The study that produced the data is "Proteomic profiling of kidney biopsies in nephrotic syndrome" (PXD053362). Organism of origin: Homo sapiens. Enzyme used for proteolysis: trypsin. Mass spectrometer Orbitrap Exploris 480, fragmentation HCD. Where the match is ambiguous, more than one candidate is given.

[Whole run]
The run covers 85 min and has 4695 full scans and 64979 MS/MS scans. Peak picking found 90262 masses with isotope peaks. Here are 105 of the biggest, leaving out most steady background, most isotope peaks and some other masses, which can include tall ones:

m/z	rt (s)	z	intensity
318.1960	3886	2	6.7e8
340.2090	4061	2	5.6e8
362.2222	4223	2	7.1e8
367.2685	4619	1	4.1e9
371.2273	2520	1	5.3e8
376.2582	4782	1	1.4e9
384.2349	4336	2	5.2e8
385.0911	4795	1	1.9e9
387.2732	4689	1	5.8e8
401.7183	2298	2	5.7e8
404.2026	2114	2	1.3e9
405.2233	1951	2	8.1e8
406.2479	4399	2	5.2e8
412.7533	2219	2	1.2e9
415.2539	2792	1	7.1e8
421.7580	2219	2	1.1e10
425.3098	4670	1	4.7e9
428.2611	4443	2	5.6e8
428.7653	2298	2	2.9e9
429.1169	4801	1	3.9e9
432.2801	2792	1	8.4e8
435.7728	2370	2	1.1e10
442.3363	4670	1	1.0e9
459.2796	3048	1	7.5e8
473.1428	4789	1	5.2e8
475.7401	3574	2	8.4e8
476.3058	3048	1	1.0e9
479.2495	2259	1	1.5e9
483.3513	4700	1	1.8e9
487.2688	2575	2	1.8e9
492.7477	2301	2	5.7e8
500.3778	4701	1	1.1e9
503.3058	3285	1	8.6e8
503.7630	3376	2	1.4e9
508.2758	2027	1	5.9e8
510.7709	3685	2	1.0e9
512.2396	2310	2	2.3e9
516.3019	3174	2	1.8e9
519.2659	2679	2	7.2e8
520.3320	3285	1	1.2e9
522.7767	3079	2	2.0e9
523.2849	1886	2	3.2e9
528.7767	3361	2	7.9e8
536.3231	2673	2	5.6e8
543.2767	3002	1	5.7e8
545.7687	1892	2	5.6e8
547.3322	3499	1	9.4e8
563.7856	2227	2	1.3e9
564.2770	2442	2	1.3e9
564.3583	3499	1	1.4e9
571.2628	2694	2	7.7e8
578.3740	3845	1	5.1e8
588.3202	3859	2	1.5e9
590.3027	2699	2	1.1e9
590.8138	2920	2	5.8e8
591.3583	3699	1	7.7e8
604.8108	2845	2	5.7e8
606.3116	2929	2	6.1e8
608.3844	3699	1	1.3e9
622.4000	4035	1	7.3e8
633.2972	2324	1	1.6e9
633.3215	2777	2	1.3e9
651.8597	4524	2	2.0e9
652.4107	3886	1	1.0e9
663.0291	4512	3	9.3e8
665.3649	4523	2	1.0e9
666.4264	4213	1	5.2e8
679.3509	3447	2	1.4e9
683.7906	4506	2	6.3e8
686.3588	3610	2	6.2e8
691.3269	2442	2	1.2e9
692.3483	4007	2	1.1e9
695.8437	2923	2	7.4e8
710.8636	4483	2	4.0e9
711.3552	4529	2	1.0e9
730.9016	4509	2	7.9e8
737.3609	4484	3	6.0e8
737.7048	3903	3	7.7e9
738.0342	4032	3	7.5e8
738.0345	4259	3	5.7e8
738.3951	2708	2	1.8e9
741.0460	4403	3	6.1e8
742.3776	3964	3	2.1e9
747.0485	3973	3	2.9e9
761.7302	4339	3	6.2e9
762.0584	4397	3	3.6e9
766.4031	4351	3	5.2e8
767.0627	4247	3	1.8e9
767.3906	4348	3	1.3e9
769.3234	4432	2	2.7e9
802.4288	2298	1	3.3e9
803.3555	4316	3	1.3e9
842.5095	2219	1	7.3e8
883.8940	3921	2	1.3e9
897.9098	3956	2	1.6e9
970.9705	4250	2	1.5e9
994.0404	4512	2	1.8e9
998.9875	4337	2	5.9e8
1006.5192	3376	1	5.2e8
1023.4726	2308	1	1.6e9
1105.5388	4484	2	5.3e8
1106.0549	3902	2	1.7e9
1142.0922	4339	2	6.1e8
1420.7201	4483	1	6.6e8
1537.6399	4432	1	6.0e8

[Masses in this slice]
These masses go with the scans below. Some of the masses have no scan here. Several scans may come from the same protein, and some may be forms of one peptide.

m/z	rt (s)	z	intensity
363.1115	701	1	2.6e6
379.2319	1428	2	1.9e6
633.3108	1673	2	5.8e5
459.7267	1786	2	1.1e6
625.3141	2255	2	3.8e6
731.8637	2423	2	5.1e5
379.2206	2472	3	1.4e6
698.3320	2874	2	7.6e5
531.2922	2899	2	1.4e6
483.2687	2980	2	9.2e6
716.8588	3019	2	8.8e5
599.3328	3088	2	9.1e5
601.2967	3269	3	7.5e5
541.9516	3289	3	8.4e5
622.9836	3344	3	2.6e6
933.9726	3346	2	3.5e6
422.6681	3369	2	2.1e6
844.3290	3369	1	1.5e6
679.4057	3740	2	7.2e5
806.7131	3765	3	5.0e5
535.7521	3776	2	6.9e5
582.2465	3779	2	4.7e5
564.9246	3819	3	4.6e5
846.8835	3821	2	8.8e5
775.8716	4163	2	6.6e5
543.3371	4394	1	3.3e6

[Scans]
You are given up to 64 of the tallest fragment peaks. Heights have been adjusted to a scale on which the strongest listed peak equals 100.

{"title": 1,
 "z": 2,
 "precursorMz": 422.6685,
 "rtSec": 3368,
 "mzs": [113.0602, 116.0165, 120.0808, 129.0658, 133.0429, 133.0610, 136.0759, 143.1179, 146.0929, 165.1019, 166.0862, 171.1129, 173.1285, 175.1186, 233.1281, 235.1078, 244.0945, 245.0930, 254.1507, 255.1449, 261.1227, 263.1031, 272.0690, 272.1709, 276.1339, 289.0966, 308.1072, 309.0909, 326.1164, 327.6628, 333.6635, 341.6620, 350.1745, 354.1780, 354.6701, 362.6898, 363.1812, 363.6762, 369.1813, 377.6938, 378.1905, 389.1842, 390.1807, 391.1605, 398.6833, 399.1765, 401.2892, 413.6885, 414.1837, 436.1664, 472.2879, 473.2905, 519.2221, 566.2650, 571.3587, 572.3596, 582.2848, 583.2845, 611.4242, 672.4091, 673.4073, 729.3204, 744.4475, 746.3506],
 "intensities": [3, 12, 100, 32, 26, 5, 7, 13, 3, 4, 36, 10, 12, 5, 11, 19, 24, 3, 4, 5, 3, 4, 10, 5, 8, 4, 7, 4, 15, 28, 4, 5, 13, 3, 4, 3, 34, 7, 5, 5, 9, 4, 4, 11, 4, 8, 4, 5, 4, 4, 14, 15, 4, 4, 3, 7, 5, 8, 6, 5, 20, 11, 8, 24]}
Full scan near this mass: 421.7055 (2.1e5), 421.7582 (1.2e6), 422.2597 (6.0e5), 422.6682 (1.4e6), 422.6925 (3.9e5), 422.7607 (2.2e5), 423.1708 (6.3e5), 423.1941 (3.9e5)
Likeliest peptide: GADFQC(cam)F (prob. 0.95)
Source protein: Collagen alpha-1(XVIII) chain (COL18A1, P39060)
Interpreted peaks: y1 166.0862, y2 326.1164, b2 129.0658, b3 244.0945, b4 391.1605, b5 519.2221, y2-H2O 308.1072, y3-H2O 436.1664, imm. F 120.0808, imm. C(cam) 133.0429

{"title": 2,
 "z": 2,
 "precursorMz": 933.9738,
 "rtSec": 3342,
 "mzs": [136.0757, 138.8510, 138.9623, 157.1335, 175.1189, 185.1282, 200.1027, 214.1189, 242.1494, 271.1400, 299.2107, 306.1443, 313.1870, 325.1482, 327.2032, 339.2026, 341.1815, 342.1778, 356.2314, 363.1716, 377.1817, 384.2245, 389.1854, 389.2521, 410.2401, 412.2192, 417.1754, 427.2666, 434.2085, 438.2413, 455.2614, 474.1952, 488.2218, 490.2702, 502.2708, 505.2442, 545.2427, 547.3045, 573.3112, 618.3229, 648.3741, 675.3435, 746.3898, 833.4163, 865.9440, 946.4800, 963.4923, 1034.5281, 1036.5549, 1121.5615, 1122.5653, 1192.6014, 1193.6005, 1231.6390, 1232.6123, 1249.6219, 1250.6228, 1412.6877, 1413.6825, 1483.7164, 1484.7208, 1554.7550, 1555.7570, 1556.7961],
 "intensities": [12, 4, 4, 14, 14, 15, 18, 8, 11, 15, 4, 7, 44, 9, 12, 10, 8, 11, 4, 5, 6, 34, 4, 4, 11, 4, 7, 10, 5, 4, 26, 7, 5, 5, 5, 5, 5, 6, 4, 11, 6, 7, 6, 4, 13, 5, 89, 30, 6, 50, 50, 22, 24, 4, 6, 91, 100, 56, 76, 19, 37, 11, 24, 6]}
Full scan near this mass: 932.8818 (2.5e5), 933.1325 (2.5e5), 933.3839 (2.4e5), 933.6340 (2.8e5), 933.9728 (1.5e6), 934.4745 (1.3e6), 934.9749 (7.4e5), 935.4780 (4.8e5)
Likeliest peptide: ALQAAYGASAPSMTSATLR (prob. 0.99)
Source protein: Aldo-keto reductase family 7 member A3 (AKR7A3, O95154)
Interpreted peaks: y1 175.1189, y3 389.2521, y6 648.3741, y9 963.4923, y10 1034.5281, y11 1121.5615, y12 1192.6014, y13 1249.6219, y14 1412.6877, y15 1483.7164, y16 1554.7550, b2 185.1282, b3 313.1870, b4 384.2245, b5 455.2614, b6 618.3229, b7 675.3435, b8 746.3898, b9 833.4163, a2 157.1335, a4 356.2314, a5 427.2666, internal QA 200.1027, internal LQ 242.1494, internal QAA 271.1400, internal AAY 306.1443, imm. Y 136.0757, y11 isotope 1122.5653, y12 isotope 1193.6005, y13 isotope 1250.6228, y14 isotope 1413.6825

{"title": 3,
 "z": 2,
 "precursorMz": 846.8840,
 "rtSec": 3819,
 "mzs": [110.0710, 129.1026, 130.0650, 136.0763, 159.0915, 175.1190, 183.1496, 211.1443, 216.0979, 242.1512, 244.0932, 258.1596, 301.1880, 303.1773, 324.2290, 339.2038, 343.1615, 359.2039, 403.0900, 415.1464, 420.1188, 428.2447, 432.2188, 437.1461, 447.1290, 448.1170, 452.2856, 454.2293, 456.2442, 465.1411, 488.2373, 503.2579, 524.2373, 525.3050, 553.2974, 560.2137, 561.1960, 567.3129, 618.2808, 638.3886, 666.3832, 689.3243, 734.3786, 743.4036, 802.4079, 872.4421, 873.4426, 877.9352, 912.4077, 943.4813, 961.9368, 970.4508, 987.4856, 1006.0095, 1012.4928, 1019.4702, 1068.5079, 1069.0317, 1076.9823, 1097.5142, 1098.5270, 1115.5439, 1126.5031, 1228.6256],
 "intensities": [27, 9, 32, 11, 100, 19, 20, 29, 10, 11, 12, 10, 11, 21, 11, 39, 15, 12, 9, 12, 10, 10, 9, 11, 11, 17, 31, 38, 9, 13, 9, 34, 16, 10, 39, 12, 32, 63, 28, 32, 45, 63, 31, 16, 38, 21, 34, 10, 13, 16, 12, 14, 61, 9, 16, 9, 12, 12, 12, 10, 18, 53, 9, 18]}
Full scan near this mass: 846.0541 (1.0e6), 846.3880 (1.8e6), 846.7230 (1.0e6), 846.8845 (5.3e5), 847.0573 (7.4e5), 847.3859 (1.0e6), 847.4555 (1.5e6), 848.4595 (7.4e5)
Likeliest peptide: QC(triox)ANLQNAIADAEQR (prob. 0.85); other (prob. 0.15)
Source protein: Keratin, type II cytoskeletal 5 (KRT5, P13647) (or a close relative), a common contaminant
Interpreted peaks: y1 175.1190, y2 303.1773, y3 432.2188, y4 503.2579, y5 618.2808, y6 689.3243, y7 802.4079, y8 873.4426, y9 987.4856, y10 1115.5439, y11 1228.6256, b4 465.1411, y9-NH3 970.4508, y10-NH3 1098.5270, b4-H2O 447.1290, b4-NH3 448.1170, b5-H2O 560.2137, b5-NH3 561.1960, a4 437.1461

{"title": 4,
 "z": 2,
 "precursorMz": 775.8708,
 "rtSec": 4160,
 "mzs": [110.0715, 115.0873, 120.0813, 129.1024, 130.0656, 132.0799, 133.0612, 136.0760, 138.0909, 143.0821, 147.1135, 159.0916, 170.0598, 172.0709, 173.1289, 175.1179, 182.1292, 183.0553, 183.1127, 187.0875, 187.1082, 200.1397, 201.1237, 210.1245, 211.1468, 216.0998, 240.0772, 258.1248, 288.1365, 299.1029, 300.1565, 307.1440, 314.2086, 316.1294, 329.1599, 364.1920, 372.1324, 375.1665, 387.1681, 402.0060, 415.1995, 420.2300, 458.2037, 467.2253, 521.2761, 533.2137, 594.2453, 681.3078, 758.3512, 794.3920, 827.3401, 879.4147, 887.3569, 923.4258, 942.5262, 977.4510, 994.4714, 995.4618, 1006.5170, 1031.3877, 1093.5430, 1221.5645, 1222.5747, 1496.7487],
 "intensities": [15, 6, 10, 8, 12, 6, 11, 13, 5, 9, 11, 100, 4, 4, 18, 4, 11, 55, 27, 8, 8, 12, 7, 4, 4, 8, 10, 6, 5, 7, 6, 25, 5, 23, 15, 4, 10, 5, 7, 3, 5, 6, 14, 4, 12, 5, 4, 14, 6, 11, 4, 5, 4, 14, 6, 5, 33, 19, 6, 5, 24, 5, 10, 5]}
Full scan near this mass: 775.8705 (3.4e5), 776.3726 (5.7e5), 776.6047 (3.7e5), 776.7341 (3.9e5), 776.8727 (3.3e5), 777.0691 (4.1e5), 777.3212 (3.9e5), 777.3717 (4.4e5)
Likeliest peptide: AAWEVAEIC(cam)TLC(cam)K (prob. 0.99)
Source protein: Aldo-keto reductase family 7 member A3 (AKR7A3, O95154) (or a close relative)
Interpreted peaks: y1 147.1135, y2 307.1440, y3 420.2300, y4 521.2761, y5 681.3078, y6 794.3920, y7 923.4258, y8 994.4714, y9 1093.5430, y10 1222.5747, b2 143.0821, b3 329.1599, b4 458.2037, y1-H2O 129.1024, y8-NH3 977.4510, a2 115.0873, internal AW 258.1248, internal WE-CO 288.1365, internal EVA 300.1565, internal WE 316.1294, internal AWE 387.1681, internal WEV 415.1995, imm. W 159.0916

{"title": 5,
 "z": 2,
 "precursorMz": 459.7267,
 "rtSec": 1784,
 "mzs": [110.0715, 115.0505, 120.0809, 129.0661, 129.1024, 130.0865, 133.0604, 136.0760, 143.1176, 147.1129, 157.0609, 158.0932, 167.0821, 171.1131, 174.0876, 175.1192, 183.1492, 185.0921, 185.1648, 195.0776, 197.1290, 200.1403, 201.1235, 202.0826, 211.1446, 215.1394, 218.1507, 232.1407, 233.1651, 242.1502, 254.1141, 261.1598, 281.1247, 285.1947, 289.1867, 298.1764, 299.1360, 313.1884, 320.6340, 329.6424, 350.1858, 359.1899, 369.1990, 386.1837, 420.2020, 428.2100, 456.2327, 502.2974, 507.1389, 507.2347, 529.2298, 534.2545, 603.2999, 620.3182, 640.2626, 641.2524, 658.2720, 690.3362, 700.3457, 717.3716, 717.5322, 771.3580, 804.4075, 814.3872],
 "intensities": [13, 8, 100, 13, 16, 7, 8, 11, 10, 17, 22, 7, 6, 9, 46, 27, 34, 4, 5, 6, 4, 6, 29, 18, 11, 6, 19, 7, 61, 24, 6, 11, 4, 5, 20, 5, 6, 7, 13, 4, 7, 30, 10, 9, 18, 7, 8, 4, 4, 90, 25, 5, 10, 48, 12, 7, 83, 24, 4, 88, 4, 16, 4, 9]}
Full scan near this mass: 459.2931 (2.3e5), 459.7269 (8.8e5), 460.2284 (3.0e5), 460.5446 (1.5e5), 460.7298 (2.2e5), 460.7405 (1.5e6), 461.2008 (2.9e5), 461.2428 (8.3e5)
Likeliest peptide: NSPLSGGMR (prob. 0.99)
Source protein: Collagen alpha-1(XVIII) chain (COL18A1, P39060)
Interpreted peaks: y1 175.1192, y4 420.2020, y5 507.2347, y6 620.3182, y7 717.3716, y7++ 359.1899, y8 804.4075, b2 202.0826, b3 299.1360, y1-NH3 158.0932, y7-NH3 700.3457, y7-H2O++ 350.1858, b3-H2O 281.1247, a2 174.0876, internal SPL 298.1764

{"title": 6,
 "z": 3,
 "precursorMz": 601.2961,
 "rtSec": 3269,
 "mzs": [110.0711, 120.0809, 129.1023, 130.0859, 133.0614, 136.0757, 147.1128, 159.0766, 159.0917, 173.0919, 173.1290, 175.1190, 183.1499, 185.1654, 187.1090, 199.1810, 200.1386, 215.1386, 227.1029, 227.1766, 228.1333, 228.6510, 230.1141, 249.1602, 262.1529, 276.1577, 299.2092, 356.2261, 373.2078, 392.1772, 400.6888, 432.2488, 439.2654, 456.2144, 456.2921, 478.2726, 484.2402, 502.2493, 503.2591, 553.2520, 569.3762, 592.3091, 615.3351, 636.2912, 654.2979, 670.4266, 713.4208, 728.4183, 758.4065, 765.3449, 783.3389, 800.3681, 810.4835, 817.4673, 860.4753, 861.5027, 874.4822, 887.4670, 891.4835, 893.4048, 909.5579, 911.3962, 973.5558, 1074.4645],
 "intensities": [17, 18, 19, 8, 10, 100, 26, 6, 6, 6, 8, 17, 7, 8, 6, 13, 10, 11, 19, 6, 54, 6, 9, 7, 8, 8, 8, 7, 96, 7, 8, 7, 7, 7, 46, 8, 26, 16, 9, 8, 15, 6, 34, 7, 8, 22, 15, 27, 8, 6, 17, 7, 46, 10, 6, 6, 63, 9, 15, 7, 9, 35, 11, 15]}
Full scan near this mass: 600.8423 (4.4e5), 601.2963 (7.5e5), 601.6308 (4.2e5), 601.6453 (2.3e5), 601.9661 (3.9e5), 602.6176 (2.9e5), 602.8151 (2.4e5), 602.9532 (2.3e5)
Likeliest peptide: TGWHATEQYLIEPEK (prob. 0.99)
Source protein: Dimethylglycine dehydrogenase, mitochondrial (DMGDH, Q9UI17)
Interpreted peaks: y1 147.1128, y2 276.1577, y3 373.2078, y3++ 187.1090, y4 502.2493, y5 615.3351, y6 728.4183, y7 891.4835, b2 159.0766, b5 553.2520, b6 654.2979, b7 783.3389, b7++ 392.1772, b8 911.3962, b9 1074.4645, y1-H2O 129.1023, y1-NH3 130.0859, y4-H2O 484.2402, b6-H2O 636.2912, internal AT 173.0919, internal LI-CO 199.1810, internal EP 227.1029, internal LI 227.1766, imm. H 110.0711, imm. Y 136.0757, imm. W 159.0917

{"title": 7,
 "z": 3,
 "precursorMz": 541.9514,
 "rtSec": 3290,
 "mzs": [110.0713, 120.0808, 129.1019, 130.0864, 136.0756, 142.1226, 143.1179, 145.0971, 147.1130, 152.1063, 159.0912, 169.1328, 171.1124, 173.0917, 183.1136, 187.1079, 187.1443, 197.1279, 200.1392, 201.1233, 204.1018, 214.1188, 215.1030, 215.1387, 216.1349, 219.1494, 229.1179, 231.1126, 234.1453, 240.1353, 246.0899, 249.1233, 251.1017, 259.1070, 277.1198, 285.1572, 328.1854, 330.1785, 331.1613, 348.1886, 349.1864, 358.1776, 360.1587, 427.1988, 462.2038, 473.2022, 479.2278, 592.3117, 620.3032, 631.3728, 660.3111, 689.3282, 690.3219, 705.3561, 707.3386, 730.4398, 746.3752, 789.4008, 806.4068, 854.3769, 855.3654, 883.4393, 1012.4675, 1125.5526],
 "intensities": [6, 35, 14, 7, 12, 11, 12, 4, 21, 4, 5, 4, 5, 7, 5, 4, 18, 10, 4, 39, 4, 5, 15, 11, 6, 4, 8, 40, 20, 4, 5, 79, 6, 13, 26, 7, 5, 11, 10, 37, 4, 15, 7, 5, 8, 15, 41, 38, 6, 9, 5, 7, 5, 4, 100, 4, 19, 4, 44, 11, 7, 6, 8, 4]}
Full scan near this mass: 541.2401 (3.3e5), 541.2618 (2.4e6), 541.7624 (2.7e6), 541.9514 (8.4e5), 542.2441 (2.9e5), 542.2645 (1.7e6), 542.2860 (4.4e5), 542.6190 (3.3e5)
Likeliest peptide: LTAVNLEHPEMLEK (prob. 0.90)
Source protein: Glutathione S-transferase kappa 1 (GSTK1, Q9Y2Q3)
Interpreted peaks: y1 147.1130, y6 746.3752, y7 883.4393, y8 1012.4675, y9 1125.5526, y10++ 620.3032, y12++ 705.3561, b2 215.1387, y1-H2O 129.1019, y1-NH3 130.0864, b2-H2O 197.1279, a2 187.1443, imm. H 110.0713

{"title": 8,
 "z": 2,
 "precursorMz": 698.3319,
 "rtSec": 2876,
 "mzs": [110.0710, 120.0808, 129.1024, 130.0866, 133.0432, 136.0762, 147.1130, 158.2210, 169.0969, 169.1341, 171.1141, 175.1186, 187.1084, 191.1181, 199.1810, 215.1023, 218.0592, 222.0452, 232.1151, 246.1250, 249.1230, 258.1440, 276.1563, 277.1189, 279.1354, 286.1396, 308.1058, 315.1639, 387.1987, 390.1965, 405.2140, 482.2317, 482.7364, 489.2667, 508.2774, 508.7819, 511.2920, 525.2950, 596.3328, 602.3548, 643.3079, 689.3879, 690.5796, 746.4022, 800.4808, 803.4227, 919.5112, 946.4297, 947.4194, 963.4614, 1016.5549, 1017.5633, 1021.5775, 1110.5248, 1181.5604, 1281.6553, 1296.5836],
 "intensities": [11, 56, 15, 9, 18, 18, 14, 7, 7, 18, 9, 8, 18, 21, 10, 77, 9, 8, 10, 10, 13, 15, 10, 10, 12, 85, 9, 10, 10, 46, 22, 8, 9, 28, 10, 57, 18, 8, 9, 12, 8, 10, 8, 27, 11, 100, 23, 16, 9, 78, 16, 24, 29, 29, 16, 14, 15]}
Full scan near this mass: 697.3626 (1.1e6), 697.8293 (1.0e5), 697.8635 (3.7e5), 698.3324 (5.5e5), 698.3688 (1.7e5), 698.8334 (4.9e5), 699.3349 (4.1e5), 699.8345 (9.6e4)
Likeliest peptide: VDAFC(cam)GGSIVNEK (prob. 0.99)
Source protein: Coagulation factor IX (F9, P00740)
Interpreted peaks: y1 147.1130, y2 276.1563, y3 390.1965, y4 489.2667, y5 602.3548, y6 689.3879, y7 746.4022, y8 803.4227, y9 963.4614, y9++ 482.2317, y10 1110.5248, y11 1181.5604, y12 1296.5836, b2 215.1023, b3 286.1396, y1-H2O 129.1024, y1-NH3 130.0866, y9-NH3 946.4297, a2 187.1084, a3 258.1440, internal C(cam)G 218.0592, internal FC(cam) 308.1058, internal GGSI 315.1639, imm. F 120.0808, imm. C(cam) 133.0432, y9++ isotope 482.7364

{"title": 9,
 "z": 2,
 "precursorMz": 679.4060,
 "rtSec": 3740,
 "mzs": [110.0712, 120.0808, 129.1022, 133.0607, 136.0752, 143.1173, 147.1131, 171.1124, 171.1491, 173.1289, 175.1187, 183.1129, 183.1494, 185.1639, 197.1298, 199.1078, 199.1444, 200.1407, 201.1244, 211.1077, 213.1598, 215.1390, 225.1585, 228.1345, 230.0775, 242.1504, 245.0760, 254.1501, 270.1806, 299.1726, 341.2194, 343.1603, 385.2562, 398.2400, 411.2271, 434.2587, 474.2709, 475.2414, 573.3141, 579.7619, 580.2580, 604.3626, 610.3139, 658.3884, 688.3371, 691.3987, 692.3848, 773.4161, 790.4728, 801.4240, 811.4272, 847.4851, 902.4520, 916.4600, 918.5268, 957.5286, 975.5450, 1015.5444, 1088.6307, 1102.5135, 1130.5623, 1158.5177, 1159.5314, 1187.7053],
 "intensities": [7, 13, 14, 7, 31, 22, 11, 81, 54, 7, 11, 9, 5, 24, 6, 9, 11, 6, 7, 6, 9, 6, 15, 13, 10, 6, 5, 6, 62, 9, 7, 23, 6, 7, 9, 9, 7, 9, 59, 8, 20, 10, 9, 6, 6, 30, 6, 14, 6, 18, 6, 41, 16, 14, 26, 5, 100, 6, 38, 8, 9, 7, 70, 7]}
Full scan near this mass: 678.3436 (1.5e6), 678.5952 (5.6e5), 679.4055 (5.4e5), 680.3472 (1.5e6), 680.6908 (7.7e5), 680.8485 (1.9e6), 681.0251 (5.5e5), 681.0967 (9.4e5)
Likeliest peptide: VAVIGAGVSGLSSIK (prob. 0.99)
Source protein: Dimethylaniline monooxygenase [N-oxide-forming] 4 (FMO4, P31512)
Interpreted peaks: y1 147.1131, y4 434.2587, y6 604.3626, y7 691.3987, y8 790.4728, y9 847.4851, y10 918.5268, y11 975.5450, y12 1088.6307, y13 1187.7053, b2 171.1124, b3 270.1806, y1-H2O 129.1022, y11-H2O 957.5286, a2 143.1173, internal LS-CO 173.1289, internal LS-H2O 183.1129, internal VI-CO 185.1639, internal LS 201.1244, internal VI 213.1598, internal IGA 242.1504, internal IGAG 299.1726, internal AVIG 341.2194
Another precursor seems to contribute: LNDLEDALQQAK/2 at m/z 679.35, with b2 228.1345, b3 343.1603, y6 658.3884, y7 773.4161, y8 902.4520, y9 1015.5444, y10 1130.5623

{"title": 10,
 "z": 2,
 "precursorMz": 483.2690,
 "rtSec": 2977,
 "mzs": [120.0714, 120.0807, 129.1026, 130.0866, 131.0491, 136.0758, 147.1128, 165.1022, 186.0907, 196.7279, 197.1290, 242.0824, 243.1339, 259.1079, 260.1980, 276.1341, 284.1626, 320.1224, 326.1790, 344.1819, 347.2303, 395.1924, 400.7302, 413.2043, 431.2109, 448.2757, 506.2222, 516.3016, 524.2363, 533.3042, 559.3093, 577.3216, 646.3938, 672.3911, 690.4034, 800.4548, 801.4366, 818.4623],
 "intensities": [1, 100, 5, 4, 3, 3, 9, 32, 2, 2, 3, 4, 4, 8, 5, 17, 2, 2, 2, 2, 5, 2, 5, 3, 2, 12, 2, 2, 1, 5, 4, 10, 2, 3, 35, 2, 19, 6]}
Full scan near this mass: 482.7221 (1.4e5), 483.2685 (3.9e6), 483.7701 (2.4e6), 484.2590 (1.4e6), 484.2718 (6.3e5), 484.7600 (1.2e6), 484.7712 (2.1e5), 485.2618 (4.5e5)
Likeliest peptide: FQLETSLK (prob. 0.99)
Source protein: Aldo-keto reductase family 7 member A3 (AKR7A3, O95154)
Interpreted peaks: y1 147.1128, y2 260.1980, y3 347.2303, y4 448.2757, y5 577.3216, y6 690.4034, y7 818.4623, b2 276.1341, y1-H2O 129.1026, y1-NH3 130.0866, y5-H2O 559.3093, y6-H2O 672.3911, y7-H2O 800.4548, y7-NH3 801.4366, y7-H2O++ 400.7302, b2-NH3 259.1079, internal LE 243.1339, internal LET 344.1819, internal LETS 431.2109, imm. F 120.0807

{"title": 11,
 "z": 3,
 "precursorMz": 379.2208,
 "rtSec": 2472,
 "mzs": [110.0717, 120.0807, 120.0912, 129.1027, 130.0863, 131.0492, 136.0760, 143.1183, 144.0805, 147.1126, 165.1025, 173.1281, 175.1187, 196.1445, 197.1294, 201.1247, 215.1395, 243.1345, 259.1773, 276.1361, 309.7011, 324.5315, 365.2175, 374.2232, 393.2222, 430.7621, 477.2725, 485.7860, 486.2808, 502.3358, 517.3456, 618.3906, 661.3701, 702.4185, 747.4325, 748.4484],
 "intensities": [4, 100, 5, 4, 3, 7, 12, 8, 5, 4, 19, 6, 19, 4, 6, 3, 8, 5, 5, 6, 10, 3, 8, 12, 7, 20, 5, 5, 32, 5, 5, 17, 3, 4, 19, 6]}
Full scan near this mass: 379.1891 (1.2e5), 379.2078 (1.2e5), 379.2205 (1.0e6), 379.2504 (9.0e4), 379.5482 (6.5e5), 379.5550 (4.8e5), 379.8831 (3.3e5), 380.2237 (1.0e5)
Against scan 10, the neutral mass is about 170.12 Da heavier. Shared peaks include that scan's b2. Shifted by that mass: that scan's y3 to 517.3456 (y4 here), y4 to 618.3906 (y5 here), y5 to 747.4325 (y6 here).
Likeliest peptide: FQLETSLK(me)R (prob. 0.85); other (prob. 0.15)
Source protein: Aldo-keto reductase family 7 member A3 (AKR7A3, O95154)
Interpreted peaks: y1 175.1187, y4 517.3456, y4++ 259.1773, y5 618.3906, y5++ 309.7011, y6 747.4325, y6++ 374.2232, y7++ 430.7621, b2 276.1361, y6-H2O++ 365.2175, y8-H2O++ 485.7860, y8-NH3++ 486.2808, internal SL-CO 173.1281, internal SL 201.1247, internal LE-CO 215.1395, internal LE 243.1345, imm. F 120.0807

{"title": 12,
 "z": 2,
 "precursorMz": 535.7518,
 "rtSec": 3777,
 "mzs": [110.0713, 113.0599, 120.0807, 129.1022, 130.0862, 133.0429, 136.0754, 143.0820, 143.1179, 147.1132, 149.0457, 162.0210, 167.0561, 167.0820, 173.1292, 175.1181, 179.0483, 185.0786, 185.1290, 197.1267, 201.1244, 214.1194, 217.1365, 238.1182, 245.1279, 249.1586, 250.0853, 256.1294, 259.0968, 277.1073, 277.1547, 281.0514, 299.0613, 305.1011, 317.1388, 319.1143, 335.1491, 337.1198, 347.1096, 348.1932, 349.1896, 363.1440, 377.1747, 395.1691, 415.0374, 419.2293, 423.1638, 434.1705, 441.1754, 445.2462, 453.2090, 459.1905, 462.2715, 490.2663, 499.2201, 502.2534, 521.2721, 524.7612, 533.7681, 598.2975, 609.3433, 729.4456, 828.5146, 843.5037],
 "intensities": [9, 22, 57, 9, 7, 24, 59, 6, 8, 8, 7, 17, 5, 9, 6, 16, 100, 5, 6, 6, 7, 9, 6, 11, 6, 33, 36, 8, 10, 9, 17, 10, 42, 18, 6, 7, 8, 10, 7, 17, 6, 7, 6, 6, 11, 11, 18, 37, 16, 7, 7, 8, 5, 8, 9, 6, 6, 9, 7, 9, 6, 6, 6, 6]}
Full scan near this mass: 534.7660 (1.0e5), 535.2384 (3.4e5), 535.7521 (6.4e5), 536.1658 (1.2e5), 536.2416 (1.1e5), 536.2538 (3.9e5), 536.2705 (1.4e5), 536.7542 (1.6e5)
Likeliest peptide: YLAAAFPSAC(cam) (prob. 0.99)
Source protein: Phosphoenolpyruvate carboxykinase, cytosolic [GTP] (PCK1, P35558)
Interpreted peaks: y1 179.0483, y2 250.0853, y3 337.1198, y4 434.1705, b2 277.1547, b3 348.1932, b4 419.2293, b5 490.2663, a2 249.1586, a5 462.2715, internal AA 143.0820, internal LA 185.1290, internal AAA 214.1194, internal PSA-H2O 238.1182, internal FP 245.1279, internal PSA 256.1294, imm. F 120.0807, imm. C(cam) 133.0429, imm. Y 136.0754

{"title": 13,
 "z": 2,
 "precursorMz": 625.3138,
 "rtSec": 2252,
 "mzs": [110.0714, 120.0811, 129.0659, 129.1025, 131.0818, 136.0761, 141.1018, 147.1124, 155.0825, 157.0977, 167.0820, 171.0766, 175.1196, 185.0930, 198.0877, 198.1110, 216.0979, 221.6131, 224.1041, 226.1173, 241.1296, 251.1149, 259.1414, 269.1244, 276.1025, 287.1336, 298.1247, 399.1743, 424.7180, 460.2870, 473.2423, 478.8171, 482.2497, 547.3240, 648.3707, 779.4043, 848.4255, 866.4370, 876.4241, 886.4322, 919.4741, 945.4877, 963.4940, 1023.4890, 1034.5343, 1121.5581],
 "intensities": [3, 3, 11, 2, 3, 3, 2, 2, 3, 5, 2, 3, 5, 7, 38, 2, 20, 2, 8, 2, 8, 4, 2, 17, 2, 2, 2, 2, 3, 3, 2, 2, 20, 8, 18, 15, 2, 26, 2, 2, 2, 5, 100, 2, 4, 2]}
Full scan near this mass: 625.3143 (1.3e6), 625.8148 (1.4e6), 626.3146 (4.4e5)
Compared with scan 2, the neutral mass is about 617.32 Da lighter. The peaks in common include scan 2's y1, y6, y9, y10 and y11. Shifted by that mass: that scan's b8 to 129.0659 (b2 here), b9 to 216.0979 (b3 here).
Likeliest peptide: GASAPSMTSATLR (prob. 0.99)
Source protein: Aldo-keto reductase family 7 member A3 (AKR7A3, O95154)
Interpreted peaks: y1 175.1196, y4 460.2870, y5 547.3240, y6 648.3707, y7 779.4043, y8 866.4370, y9 963.4940, y9++ 482.2497, y10 1034.5343, y11 1121.5581, b2 129.0659, b3 216.0979, b4 287.1336, y8-H2O 848.4255, y8-H2O++ 424.7180, y9-H2O 945.4877, y9-H2O++ 473.2423, b3-H2O 198.0877, b4-H2O 269.1244, a4 259.1414, internal PS-CO 157.0977, internal PS-H2O 167.0820, internal PS 185.0930

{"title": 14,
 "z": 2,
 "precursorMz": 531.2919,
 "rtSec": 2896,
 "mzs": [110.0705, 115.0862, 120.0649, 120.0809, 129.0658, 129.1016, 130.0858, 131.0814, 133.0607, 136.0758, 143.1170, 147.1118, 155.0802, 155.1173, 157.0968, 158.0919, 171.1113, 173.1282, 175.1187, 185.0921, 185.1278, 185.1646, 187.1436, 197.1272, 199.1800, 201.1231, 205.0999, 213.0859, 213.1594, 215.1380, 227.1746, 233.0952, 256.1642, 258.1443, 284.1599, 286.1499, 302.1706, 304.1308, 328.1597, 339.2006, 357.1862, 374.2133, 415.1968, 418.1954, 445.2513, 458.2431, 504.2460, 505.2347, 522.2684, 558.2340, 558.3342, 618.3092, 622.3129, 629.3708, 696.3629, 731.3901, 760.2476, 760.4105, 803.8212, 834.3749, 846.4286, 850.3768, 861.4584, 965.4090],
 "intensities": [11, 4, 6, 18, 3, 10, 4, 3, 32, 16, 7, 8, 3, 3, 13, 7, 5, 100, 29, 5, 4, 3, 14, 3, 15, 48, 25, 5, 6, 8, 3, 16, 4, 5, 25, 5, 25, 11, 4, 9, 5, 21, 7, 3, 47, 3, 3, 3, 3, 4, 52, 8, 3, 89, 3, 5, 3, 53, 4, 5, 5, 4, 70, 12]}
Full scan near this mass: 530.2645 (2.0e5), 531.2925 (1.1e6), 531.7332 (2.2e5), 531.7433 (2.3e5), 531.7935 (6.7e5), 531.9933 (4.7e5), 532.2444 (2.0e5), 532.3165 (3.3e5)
Likeliest peptide: SLTMALAAGAR (prob. 0.99)
Source protein: Dimethylglycine dehydrogenase, mitochondrial (DMGDH, Q9UI17)
Interpreted peaks: y1 175.1187, y4 374.2133, y5 445.2513, y6 558.3342, y7 629.3708, y8 760.4105, y9 861.4584, b2 201.1231, b3 302.1706, b5 504.2460, y1-NH3 158.0919, y3-NH3 286.1499, y4-NH3 357.1862, b3-H2O 284.1599, b4-H2O 415.1968, a2 173.1282, internal AG 129.0658, internal AL 185.1278, internal LT-CO 187.1436, internal LT-H2O 197.1272, internal TM-CO 205.0999, internal LT 215.1380, internal TM 233.0952, internal ALA 256.1642, internal TMA 304.1308

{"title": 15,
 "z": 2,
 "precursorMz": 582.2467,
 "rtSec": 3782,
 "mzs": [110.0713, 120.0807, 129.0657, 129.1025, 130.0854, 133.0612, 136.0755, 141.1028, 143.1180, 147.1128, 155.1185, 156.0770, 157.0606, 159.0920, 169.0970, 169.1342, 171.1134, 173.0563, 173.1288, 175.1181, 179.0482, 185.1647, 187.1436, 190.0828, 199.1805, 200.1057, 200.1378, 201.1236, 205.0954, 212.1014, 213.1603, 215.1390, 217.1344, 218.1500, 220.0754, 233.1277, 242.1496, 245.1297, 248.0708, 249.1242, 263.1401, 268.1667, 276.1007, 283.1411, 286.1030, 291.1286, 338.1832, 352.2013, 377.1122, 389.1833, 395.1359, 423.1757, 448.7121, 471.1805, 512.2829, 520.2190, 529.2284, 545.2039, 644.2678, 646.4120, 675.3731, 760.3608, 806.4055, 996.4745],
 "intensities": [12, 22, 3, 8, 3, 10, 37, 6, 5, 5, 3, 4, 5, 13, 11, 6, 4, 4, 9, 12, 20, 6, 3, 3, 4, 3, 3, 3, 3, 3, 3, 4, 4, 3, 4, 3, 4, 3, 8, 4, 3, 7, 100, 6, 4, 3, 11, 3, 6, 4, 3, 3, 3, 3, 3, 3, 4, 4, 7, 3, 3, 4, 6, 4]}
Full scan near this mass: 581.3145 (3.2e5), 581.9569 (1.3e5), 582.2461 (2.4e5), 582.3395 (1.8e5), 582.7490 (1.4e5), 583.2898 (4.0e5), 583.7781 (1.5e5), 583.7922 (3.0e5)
Likeliest peptide: SC(cam)EPAVPFPC(cam) (prob. 0.99)
Source protein: Coagulation factor IX (F9, P00740)
Interpreted peaks: y1 179.0482, y2 276.1007, y3 423.1757, y4 520.2190, b2 248.0708, b3 377.1122, b5 545.2039, b6 644.2678, a2 220.0754, internal PAV 268.1667, internal PAVPF 512.2829, imm. F 120.0807

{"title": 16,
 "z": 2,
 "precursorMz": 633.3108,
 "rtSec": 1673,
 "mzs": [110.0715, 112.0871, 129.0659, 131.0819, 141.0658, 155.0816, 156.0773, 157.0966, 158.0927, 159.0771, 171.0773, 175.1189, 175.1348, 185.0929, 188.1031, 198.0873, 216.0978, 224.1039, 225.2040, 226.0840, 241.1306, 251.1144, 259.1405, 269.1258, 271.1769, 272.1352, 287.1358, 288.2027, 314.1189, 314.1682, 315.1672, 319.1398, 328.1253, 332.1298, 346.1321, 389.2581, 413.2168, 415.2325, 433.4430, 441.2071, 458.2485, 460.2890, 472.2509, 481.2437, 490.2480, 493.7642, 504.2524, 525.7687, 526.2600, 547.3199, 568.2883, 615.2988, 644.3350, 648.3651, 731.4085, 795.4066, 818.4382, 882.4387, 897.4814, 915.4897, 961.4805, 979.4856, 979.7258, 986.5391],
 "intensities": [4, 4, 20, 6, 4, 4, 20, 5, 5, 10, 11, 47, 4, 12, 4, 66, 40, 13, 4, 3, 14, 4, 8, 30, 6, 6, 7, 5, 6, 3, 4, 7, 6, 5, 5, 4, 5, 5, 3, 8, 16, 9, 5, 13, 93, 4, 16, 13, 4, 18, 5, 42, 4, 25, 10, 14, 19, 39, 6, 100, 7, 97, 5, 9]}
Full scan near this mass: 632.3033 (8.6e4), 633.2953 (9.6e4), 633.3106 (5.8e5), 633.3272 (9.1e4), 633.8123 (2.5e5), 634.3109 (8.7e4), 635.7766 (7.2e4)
Compared with scan 13, the neutral mass is about 15.99 Da heavier. The peaks in common include scan 13's b2, b3, b4, y1, y4, y5 and y6. Moved by the same mass, divided by the ion's charge: scan 13's y7 to 795.4066, y8 to 882.4387, y9 to 979.4856, y9++ to 490.2480.
Likeliest peptide: GASAPSM(ox)TSATLR (prob. 0.99)
Source protein: Aldo-keto reductase family 7 member A3 (AKR7A3, O95154)
Interpreted peaks: y1 175.1189, y2 288.2027, y4 460.2890, y5 547.3199, y6 648.3651, y7 795.4066, y8 882.4387, y9 979.4856, y9++ 490.2480, y10++ 525.7687, b2 129.0659, b3 216.0978, b4 287.1358, y1-NH3 158.0927, y2-NH3 271.1769, y7-CH4SO 731.4085, y8-CH4SO 818.4382, y9-CH4SO 915.4897, y9-H2O 961.4805, y9-CH4SO++ 458.2485, y9-H2O++ 481.2437, y10-CH4SO++ 493.7642, b3-H2O 198.0873, b4-H2O 269.1258, a3 188.1031, a4 259.1405, internal AS-CO 131.0819, internal AS-H2O 141.0658, internal PS-CO 157.0966, internal AS 159.0771, internal PS 185.0929, internal PSM(ox)-H2O 314.1189, internal PSM(ox) 332.1298, imm. R-NH3 112.0871

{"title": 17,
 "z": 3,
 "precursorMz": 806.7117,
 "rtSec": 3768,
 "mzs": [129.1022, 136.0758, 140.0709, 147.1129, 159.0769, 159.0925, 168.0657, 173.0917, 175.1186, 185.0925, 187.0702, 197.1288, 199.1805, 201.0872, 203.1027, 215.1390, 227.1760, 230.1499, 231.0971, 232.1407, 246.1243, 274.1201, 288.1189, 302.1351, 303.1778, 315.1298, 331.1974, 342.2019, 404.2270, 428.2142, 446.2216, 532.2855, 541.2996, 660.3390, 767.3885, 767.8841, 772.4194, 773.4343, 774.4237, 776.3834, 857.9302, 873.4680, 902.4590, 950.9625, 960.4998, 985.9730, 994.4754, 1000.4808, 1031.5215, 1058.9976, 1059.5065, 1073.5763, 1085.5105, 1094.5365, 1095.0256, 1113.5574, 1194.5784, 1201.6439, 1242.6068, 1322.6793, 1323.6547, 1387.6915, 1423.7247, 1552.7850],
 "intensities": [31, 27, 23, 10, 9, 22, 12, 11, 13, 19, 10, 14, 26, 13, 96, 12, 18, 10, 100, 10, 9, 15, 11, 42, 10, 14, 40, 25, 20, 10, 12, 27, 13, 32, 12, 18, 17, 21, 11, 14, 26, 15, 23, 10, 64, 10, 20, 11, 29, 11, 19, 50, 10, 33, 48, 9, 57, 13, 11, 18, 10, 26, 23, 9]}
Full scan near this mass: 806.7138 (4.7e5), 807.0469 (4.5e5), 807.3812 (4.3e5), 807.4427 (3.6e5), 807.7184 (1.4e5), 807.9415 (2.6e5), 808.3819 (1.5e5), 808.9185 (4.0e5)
Likeliest peptide: TEAESWYQTKYEELQQTAGR (prob. 0.99)
Source protein: Keratin, type II cytoskeletal 5 (KRT5, P13647) (or a close relative), a common contaminant
Interpreted peaks: y1 175.1186, y2 232.1407, y3 303.1778, y4 404.2270, y5 532.2855, y6 660.3390, y7 773.4343, y8 902.4590, y9 1031.5215, y10 1194.5784, y11 1322.6793, y12 1423.7247, y13++ 776.3834, y14++ 857.9302, y15++ 950.9625, y16++ 994.4754, y17++ 1058.9976, y18++ 1094.5365, b2 231.0971, b3 302.1351, y13-H2O++ 767.3885, y13-NH3++ 767.8841, y16-NH3++ 985.9730, y18-H2O++ 1085.5105, a2 203.1027, internal TA 173.0917, internal EA 201.0872, internal TK 230.1499, internal SW-CO 246.1243, internal SW 274.1201, internal AES 288.1189, imm. Y 136.0758, imm. W 159.0925, y17++ isotope 1059.5065
Another precursor seems to contribute: LLDAQLSTGGIVDPSK/2 at m/z 807.44, with y1 147.1129, b2 227.1760, y3 331.1974, b3 342.2019, y4 446.2216, b5 541.2996, y8 772.4194, y9 873.4680, y10 960.4998, y12 1201.6439

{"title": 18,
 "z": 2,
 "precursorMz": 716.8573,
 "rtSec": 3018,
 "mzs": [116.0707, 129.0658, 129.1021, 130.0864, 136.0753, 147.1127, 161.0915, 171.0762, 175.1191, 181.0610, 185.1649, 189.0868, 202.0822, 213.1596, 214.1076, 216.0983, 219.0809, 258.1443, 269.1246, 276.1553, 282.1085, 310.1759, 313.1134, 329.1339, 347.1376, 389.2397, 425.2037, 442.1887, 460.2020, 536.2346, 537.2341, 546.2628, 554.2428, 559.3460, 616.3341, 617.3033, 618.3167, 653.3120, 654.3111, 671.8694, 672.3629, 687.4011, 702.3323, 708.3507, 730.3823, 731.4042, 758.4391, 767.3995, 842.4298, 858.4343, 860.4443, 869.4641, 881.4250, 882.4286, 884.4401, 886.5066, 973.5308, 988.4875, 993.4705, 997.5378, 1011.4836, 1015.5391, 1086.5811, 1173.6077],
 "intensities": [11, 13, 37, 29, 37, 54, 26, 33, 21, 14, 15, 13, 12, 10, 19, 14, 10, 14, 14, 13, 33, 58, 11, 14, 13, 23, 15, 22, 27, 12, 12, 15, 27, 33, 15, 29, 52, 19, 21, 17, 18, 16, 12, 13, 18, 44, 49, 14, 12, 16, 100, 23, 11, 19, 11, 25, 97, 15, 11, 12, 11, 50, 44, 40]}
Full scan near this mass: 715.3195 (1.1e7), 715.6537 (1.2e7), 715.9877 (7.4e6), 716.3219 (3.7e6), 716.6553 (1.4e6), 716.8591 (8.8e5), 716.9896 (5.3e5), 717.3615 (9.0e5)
Likeliest peptide: AGMSAEQAQGLLEK (prob. 0.99)
Source protein: Glutathione S-transferase kappa 1 (GSTK1, Q9Y2Q3)
Interpreted peaks: y1 147.1127, y2 276.1553, y3 389.2397, y5 559.3460, y6 687.4011, y7 758.4391, y8 886.5066, y9 1015.5391, y10 1086.5811, y11 1173.6077, b2 129.0658, b4 347.1376, y1-H2O 129.1021, y1-NH3 130.0864, y2-H2O 258.1443, y8-NH3 869.4641, y9-H2O 997.5378, parent-NH3++ 708.3507
Another precursor seems to contribute: TSQNSELNNM(ox)QDLVEDYK/3 at m/z 715.32, with b2 189.0868, y2 310.1759, y3 425.2037, y4 554.2428, y5 653.3120, y7 881.4250

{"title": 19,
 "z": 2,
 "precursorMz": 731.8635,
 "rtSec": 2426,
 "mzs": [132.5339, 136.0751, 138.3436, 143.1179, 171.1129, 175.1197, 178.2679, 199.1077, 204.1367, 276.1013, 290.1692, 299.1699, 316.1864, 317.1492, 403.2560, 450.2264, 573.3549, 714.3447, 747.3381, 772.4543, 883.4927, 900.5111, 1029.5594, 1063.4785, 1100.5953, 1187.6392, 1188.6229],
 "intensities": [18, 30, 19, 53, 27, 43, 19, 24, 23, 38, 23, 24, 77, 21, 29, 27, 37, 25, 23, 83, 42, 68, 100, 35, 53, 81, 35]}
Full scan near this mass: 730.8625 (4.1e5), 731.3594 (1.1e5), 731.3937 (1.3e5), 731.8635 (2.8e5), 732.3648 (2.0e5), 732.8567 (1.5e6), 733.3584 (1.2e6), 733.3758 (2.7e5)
Likeliest peptide: AGM(ox)SAEQAQGLLEK(me) (prob. 0.50); AGM(ox)SAEQAQGLLE(me)K (prob. 0.40)
Same sequence; the site is what is uncertain.
Source protein: Glutathione S-transferase kappa 1 (GSTK1, Q9Y2Q3)
Interpreted peaks for the leading candidate: y2 290.1692, y3 403.2560, y5 573.3549, y7 772.4543, y8 900.5111, y9 1029.5594, y10 1100.5953, y11 1187.6392, b3 276.1013, y1-H2O 143.1179, y8-NH3 883.4927, internal GL 171.1129, internal QGL 299.1699

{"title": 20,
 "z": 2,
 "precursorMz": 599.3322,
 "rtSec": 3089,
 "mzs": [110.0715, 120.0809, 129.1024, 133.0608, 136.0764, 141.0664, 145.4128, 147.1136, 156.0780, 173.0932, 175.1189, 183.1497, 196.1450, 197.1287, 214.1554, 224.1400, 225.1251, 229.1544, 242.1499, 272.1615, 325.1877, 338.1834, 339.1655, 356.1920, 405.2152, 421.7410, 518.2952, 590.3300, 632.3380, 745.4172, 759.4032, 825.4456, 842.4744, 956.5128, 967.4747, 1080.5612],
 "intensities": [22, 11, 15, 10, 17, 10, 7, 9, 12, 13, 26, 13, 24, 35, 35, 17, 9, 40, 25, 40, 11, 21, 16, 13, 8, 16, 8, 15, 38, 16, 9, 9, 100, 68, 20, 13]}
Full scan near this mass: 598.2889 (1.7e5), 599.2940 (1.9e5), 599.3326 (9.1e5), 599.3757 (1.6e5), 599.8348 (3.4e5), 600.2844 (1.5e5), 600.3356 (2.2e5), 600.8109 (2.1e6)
Likeliest peptide: QLNPINLTER (prob. 0.99)
Source protein: RNA 3'-terminal phosphate cyclase (RTCA, O00442)
Interpreted peaks: y1 175.1189, y3 405.2152, y4 518.2952, y5 632.3380, y6 745.4172, y7 842.4744, y7++ 421.7410, y8 956.5128, b2 242.1499, b3 356.1920, y7-NH3 825.4456, b2-H2O 224.1400, b2-NH3 225.1251, b3-H2O 338.1834, b3-NH3 339.1655, a2 214.1554, parent-H2O++ 590.3300, internal LNP 325.1877

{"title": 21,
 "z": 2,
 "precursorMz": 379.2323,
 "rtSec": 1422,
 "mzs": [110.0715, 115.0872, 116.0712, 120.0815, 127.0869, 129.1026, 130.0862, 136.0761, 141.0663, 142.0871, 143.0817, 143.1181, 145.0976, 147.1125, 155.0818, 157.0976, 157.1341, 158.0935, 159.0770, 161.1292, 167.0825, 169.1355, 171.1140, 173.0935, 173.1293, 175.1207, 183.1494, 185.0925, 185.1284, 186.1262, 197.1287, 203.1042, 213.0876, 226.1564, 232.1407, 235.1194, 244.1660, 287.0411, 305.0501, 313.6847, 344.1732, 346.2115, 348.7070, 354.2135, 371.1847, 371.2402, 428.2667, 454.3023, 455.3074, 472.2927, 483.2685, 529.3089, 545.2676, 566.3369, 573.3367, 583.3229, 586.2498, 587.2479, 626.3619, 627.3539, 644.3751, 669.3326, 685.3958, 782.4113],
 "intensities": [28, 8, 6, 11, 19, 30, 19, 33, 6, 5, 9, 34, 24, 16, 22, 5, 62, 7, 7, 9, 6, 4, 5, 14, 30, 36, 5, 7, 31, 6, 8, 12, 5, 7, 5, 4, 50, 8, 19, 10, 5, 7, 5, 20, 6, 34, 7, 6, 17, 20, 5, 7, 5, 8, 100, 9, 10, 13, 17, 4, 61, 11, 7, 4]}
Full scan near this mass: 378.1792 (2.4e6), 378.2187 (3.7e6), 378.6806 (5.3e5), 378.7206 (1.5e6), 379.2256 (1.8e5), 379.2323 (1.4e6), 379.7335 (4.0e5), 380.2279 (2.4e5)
Likeliest peptide: LATTPVR (prob. 0.95)
Source protein: Dimethylglycine dehydrogenase, mitochondrial (DMGDH, Q9UI17)
Interpreted peaks: y1 175.1207, y3 371.2402, y4 472.2927, y5 573.3367, y6 644.3751, b2 185.1284, y1-NH3 158.0935, y3-NH3 354.2135, y6-H2O 626.3619, y6-NH3 627.3539, y6-H2O++ 313.6847, a2 157.1341

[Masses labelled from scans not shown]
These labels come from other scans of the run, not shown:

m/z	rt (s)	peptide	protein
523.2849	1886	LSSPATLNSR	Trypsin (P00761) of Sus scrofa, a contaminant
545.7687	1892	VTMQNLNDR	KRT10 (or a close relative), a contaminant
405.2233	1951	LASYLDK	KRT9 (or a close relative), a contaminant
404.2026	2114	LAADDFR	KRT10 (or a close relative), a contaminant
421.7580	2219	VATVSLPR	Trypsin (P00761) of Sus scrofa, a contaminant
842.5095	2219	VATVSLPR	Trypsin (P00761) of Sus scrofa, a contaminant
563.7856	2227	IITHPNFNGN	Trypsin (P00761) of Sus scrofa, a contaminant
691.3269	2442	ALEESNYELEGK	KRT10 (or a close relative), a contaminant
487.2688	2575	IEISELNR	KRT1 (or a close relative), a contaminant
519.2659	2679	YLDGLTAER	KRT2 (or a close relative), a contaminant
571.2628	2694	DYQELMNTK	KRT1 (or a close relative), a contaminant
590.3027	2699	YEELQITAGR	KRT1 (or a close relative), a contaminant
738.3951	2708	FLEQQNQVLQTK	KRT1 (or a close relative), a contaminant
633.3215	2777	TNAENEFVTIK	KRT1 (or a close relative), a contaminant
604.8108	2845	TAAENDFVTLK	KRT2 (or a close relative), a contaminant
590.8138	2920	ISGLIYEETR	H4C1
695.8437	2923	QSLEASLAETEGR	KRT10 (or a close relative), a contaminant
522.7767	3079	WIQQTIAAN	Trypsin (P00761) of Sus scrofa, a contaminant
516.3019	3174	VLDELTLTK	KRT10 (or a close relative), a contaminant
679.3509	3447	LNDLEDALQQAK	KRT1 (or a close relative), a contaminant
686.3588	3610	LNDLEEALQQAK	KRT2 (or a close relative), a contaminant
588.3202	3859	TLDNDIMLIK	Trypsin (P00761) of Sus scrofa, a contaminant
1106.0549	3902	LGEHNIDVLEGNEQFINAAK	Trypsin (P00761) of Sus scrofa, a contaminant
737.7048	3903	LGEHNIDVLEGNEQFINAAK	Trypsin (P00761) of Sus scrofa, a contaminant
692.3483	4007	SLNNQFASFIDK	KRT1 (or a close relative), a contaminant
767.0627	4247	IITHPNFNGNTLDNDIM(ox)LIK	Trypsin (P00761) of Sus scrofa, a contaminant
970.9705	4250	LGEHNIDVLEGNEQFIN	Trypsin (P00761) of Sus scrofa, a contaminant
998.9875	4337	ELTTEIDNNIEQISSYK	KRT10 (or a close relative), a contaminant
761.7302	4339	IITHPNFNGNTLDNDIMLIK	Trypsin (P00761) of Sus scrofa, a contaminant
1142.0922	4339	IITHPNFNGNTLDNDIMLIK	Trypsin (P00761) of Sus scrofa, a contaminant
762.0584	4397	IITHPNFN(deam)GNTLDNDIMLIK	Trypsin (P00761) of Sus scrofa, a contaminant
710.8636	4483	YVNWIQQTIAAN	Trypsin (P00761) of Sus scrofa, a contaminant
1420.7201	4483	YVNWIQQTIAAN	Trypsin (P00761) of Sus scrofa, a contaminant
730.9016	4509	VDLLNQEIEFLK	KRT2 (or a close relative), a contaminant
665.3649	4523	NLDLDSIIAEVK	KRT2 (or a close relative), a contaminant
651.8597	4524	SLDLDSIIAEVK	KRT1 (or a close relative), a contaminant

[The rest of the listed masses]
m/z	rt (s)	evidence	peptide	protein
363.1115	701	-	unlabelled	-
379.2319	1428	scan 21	LATTPVR	DMGDH
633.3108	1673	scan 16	GASAPSM(ox)TSATLR	AKR7A3
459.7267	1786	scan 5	NSPLSGGMR	COL18A1
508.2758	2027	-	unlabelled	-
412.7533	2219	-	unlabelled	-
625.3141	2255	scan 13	GASAPSMTSATLR	AKR7A3
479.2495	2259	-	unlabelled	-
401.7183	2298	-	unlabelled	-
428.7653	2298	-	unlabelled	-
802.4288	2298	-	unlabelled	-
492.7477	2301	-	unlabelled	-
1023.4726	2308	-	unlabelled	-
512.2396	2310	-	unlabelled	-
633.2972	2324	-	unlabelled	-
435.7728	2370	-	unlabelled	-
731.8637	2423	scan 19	AGM(ox)SAEQAQGLLEK(me) (site uncertain)	GSTK1
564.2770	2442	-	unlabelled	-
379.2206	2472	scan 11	FQLETSLK(me)R	AKR7A3
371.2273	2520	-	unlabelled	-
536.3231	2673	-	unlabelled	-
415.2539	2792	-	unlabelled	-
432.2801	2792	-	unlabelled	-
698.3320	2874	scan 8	VDAFC(cam)GGSIVNEK	F9
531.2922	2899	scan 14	SLTMALAAGAR	DMGDH
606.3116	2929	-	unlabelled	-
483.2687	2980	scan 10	FQLETSLK	AKR7A3
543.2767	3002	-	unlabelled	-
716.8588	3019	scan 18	AGMSAEQAQGLLEK	GSTK1
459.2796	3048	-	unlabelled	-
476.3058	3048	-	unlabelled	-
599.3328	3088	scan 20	QLNPINLTER	RTCA
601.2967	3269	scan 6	TGWHATEQYLIEPEK	DMGDH
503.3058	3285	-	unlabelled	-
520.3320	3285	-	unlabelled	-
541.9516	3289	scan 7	LTAVNLEHPEMLEK	GSTK1
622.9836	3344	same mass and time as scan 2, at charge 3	ALQAAYGASAPSMTSATLR	AKR7A3
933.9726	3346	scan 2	ALQAAYGASAPSMTSATLR	AKR7A3
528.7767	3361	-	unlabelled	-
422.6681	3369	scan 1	GADFQC(cam)F	COL18A1
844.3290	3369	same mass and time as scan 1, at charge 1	GADFQC(cam)F	COL18A1
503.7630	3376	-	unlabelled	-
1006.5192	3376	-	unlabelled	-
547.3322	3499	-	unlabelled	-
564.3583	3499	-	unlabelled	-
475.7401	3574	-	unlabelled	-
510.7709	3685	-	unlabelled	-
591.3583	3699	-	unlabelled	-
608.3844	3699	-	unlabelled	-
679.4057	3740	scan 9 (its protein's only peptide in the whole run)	VAVIGAGVSGLSSIK	FMO4 (rests on one peptide)
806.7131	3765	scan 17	TEAESWYQTKYEELQQTAGR	KRT5 (or a close relative), a contaminant
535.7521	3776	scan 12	YLAAAFPSAC(cam)	PCK1
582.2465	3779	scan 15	SC(cam)EPAVPFPC(cam)	F9
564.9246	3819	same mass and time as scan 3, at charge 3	QC(triox)ANLQNAIADAEQR	KRT5 (or a close relative), a contaminant
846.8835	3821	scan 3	QC(triox)ANLQNAIADAEQR	KRT5 (or a close relative), a contaminant
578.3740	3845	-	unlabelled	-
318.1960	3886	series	likely a PEG-type polymer or detergent, one of a series with steps of C2H4O	-
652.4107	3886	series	likely a PEG-type polymer or detergent, one of a series with steps of C2H4O	-
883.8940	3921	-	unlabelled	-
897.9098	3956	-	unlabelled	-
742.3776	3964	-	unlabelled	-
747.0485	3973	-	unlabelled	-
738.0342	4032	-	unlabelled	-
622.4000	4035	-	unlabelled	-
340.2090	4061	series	likely a PEG-type polymer or detergent, one of a series with steps of C2H4O	-
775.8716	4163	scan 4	AAWEVAEIC(cam)TLC(cam)K	AKR7A3 (or a close relative)
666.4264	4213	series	likely a PEG-type polymer or detergent, one of a series with steps of C2H4O	-
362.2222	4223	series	likely a PEG-type polymer or detergent, one of a series with steps of C2H4O	-
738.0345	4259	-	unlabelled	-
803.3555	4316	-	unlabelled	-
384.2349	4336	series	likely a PEG-type polymer or detergent, one of a series with steps of C2H4O	-
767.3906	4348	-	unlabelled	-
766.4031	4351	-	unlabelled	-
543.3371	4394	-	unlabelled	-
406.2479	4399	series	likely a PEG-type polymer or detergent, one of a series with steps of C2H4O	-
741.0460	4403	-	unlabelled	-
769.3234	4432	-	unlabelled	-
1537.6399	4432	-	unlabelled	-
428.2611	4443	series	likely a PEG-type polymer or detergent, one of a series with steps of C2H4O	-
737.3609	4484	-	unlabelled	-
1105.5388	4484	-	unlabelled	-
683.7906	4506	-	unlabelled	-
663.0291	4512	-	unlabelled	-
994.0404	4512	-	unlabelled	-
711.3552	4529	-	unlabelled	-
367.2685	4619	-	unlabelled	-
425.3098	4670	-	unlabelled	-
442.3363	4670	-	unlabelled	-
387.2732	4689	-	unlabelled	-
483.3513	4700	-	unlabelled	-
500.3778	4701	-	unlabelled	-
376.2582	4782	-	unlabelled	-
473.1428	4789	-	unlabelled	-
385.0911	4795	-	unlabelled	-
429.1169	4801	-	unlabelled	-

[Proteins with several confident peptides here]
- Scans 1 and 5: 2 peptides of Collagen alpha-1(XVIII) chain (COL18A1, P39060). These scans cover residues 1587-1595 and 1599-1605 of its 1754 residues.
- Scans 2, 4, 10, 11, 13 and 16: 5 peptides of Aldo-keto reductase family 7 member A3 (AKR7A3, O95154). These scans cover residues 93-101, 146-158 and 251-269 of its 331 residues. 1 of the peptides could also come from a close relative.
- Scans 3 and 17: 2 peptides of Keratin, type II cytoskeletal 5 (KRT5, P13647), a common contaminant. These scans cover residues 355-374 and 406-420 of its 590 residues.
- Scans 6, 14 and 21: 3 peptides of Dimethylglycine dehydrogenase, mitochondrial (DMGDH, Q9UI17). These scans cover residues 137-143, 154-168 and 197-207 of its 866 residues.
- Scans 7, 18 and 19: 2 peptides of Glutathione S-transferase kappa 1 (GSTK1, Q9Y2Q3). These scans cover residues 103-116 and 145-158 of its 226 residues.
- Scans 8 and 15: 2 peptides of Coagulation factor IX (F9, P00740). These scans cover residues 169-178 and 248-260 of its 461 residues.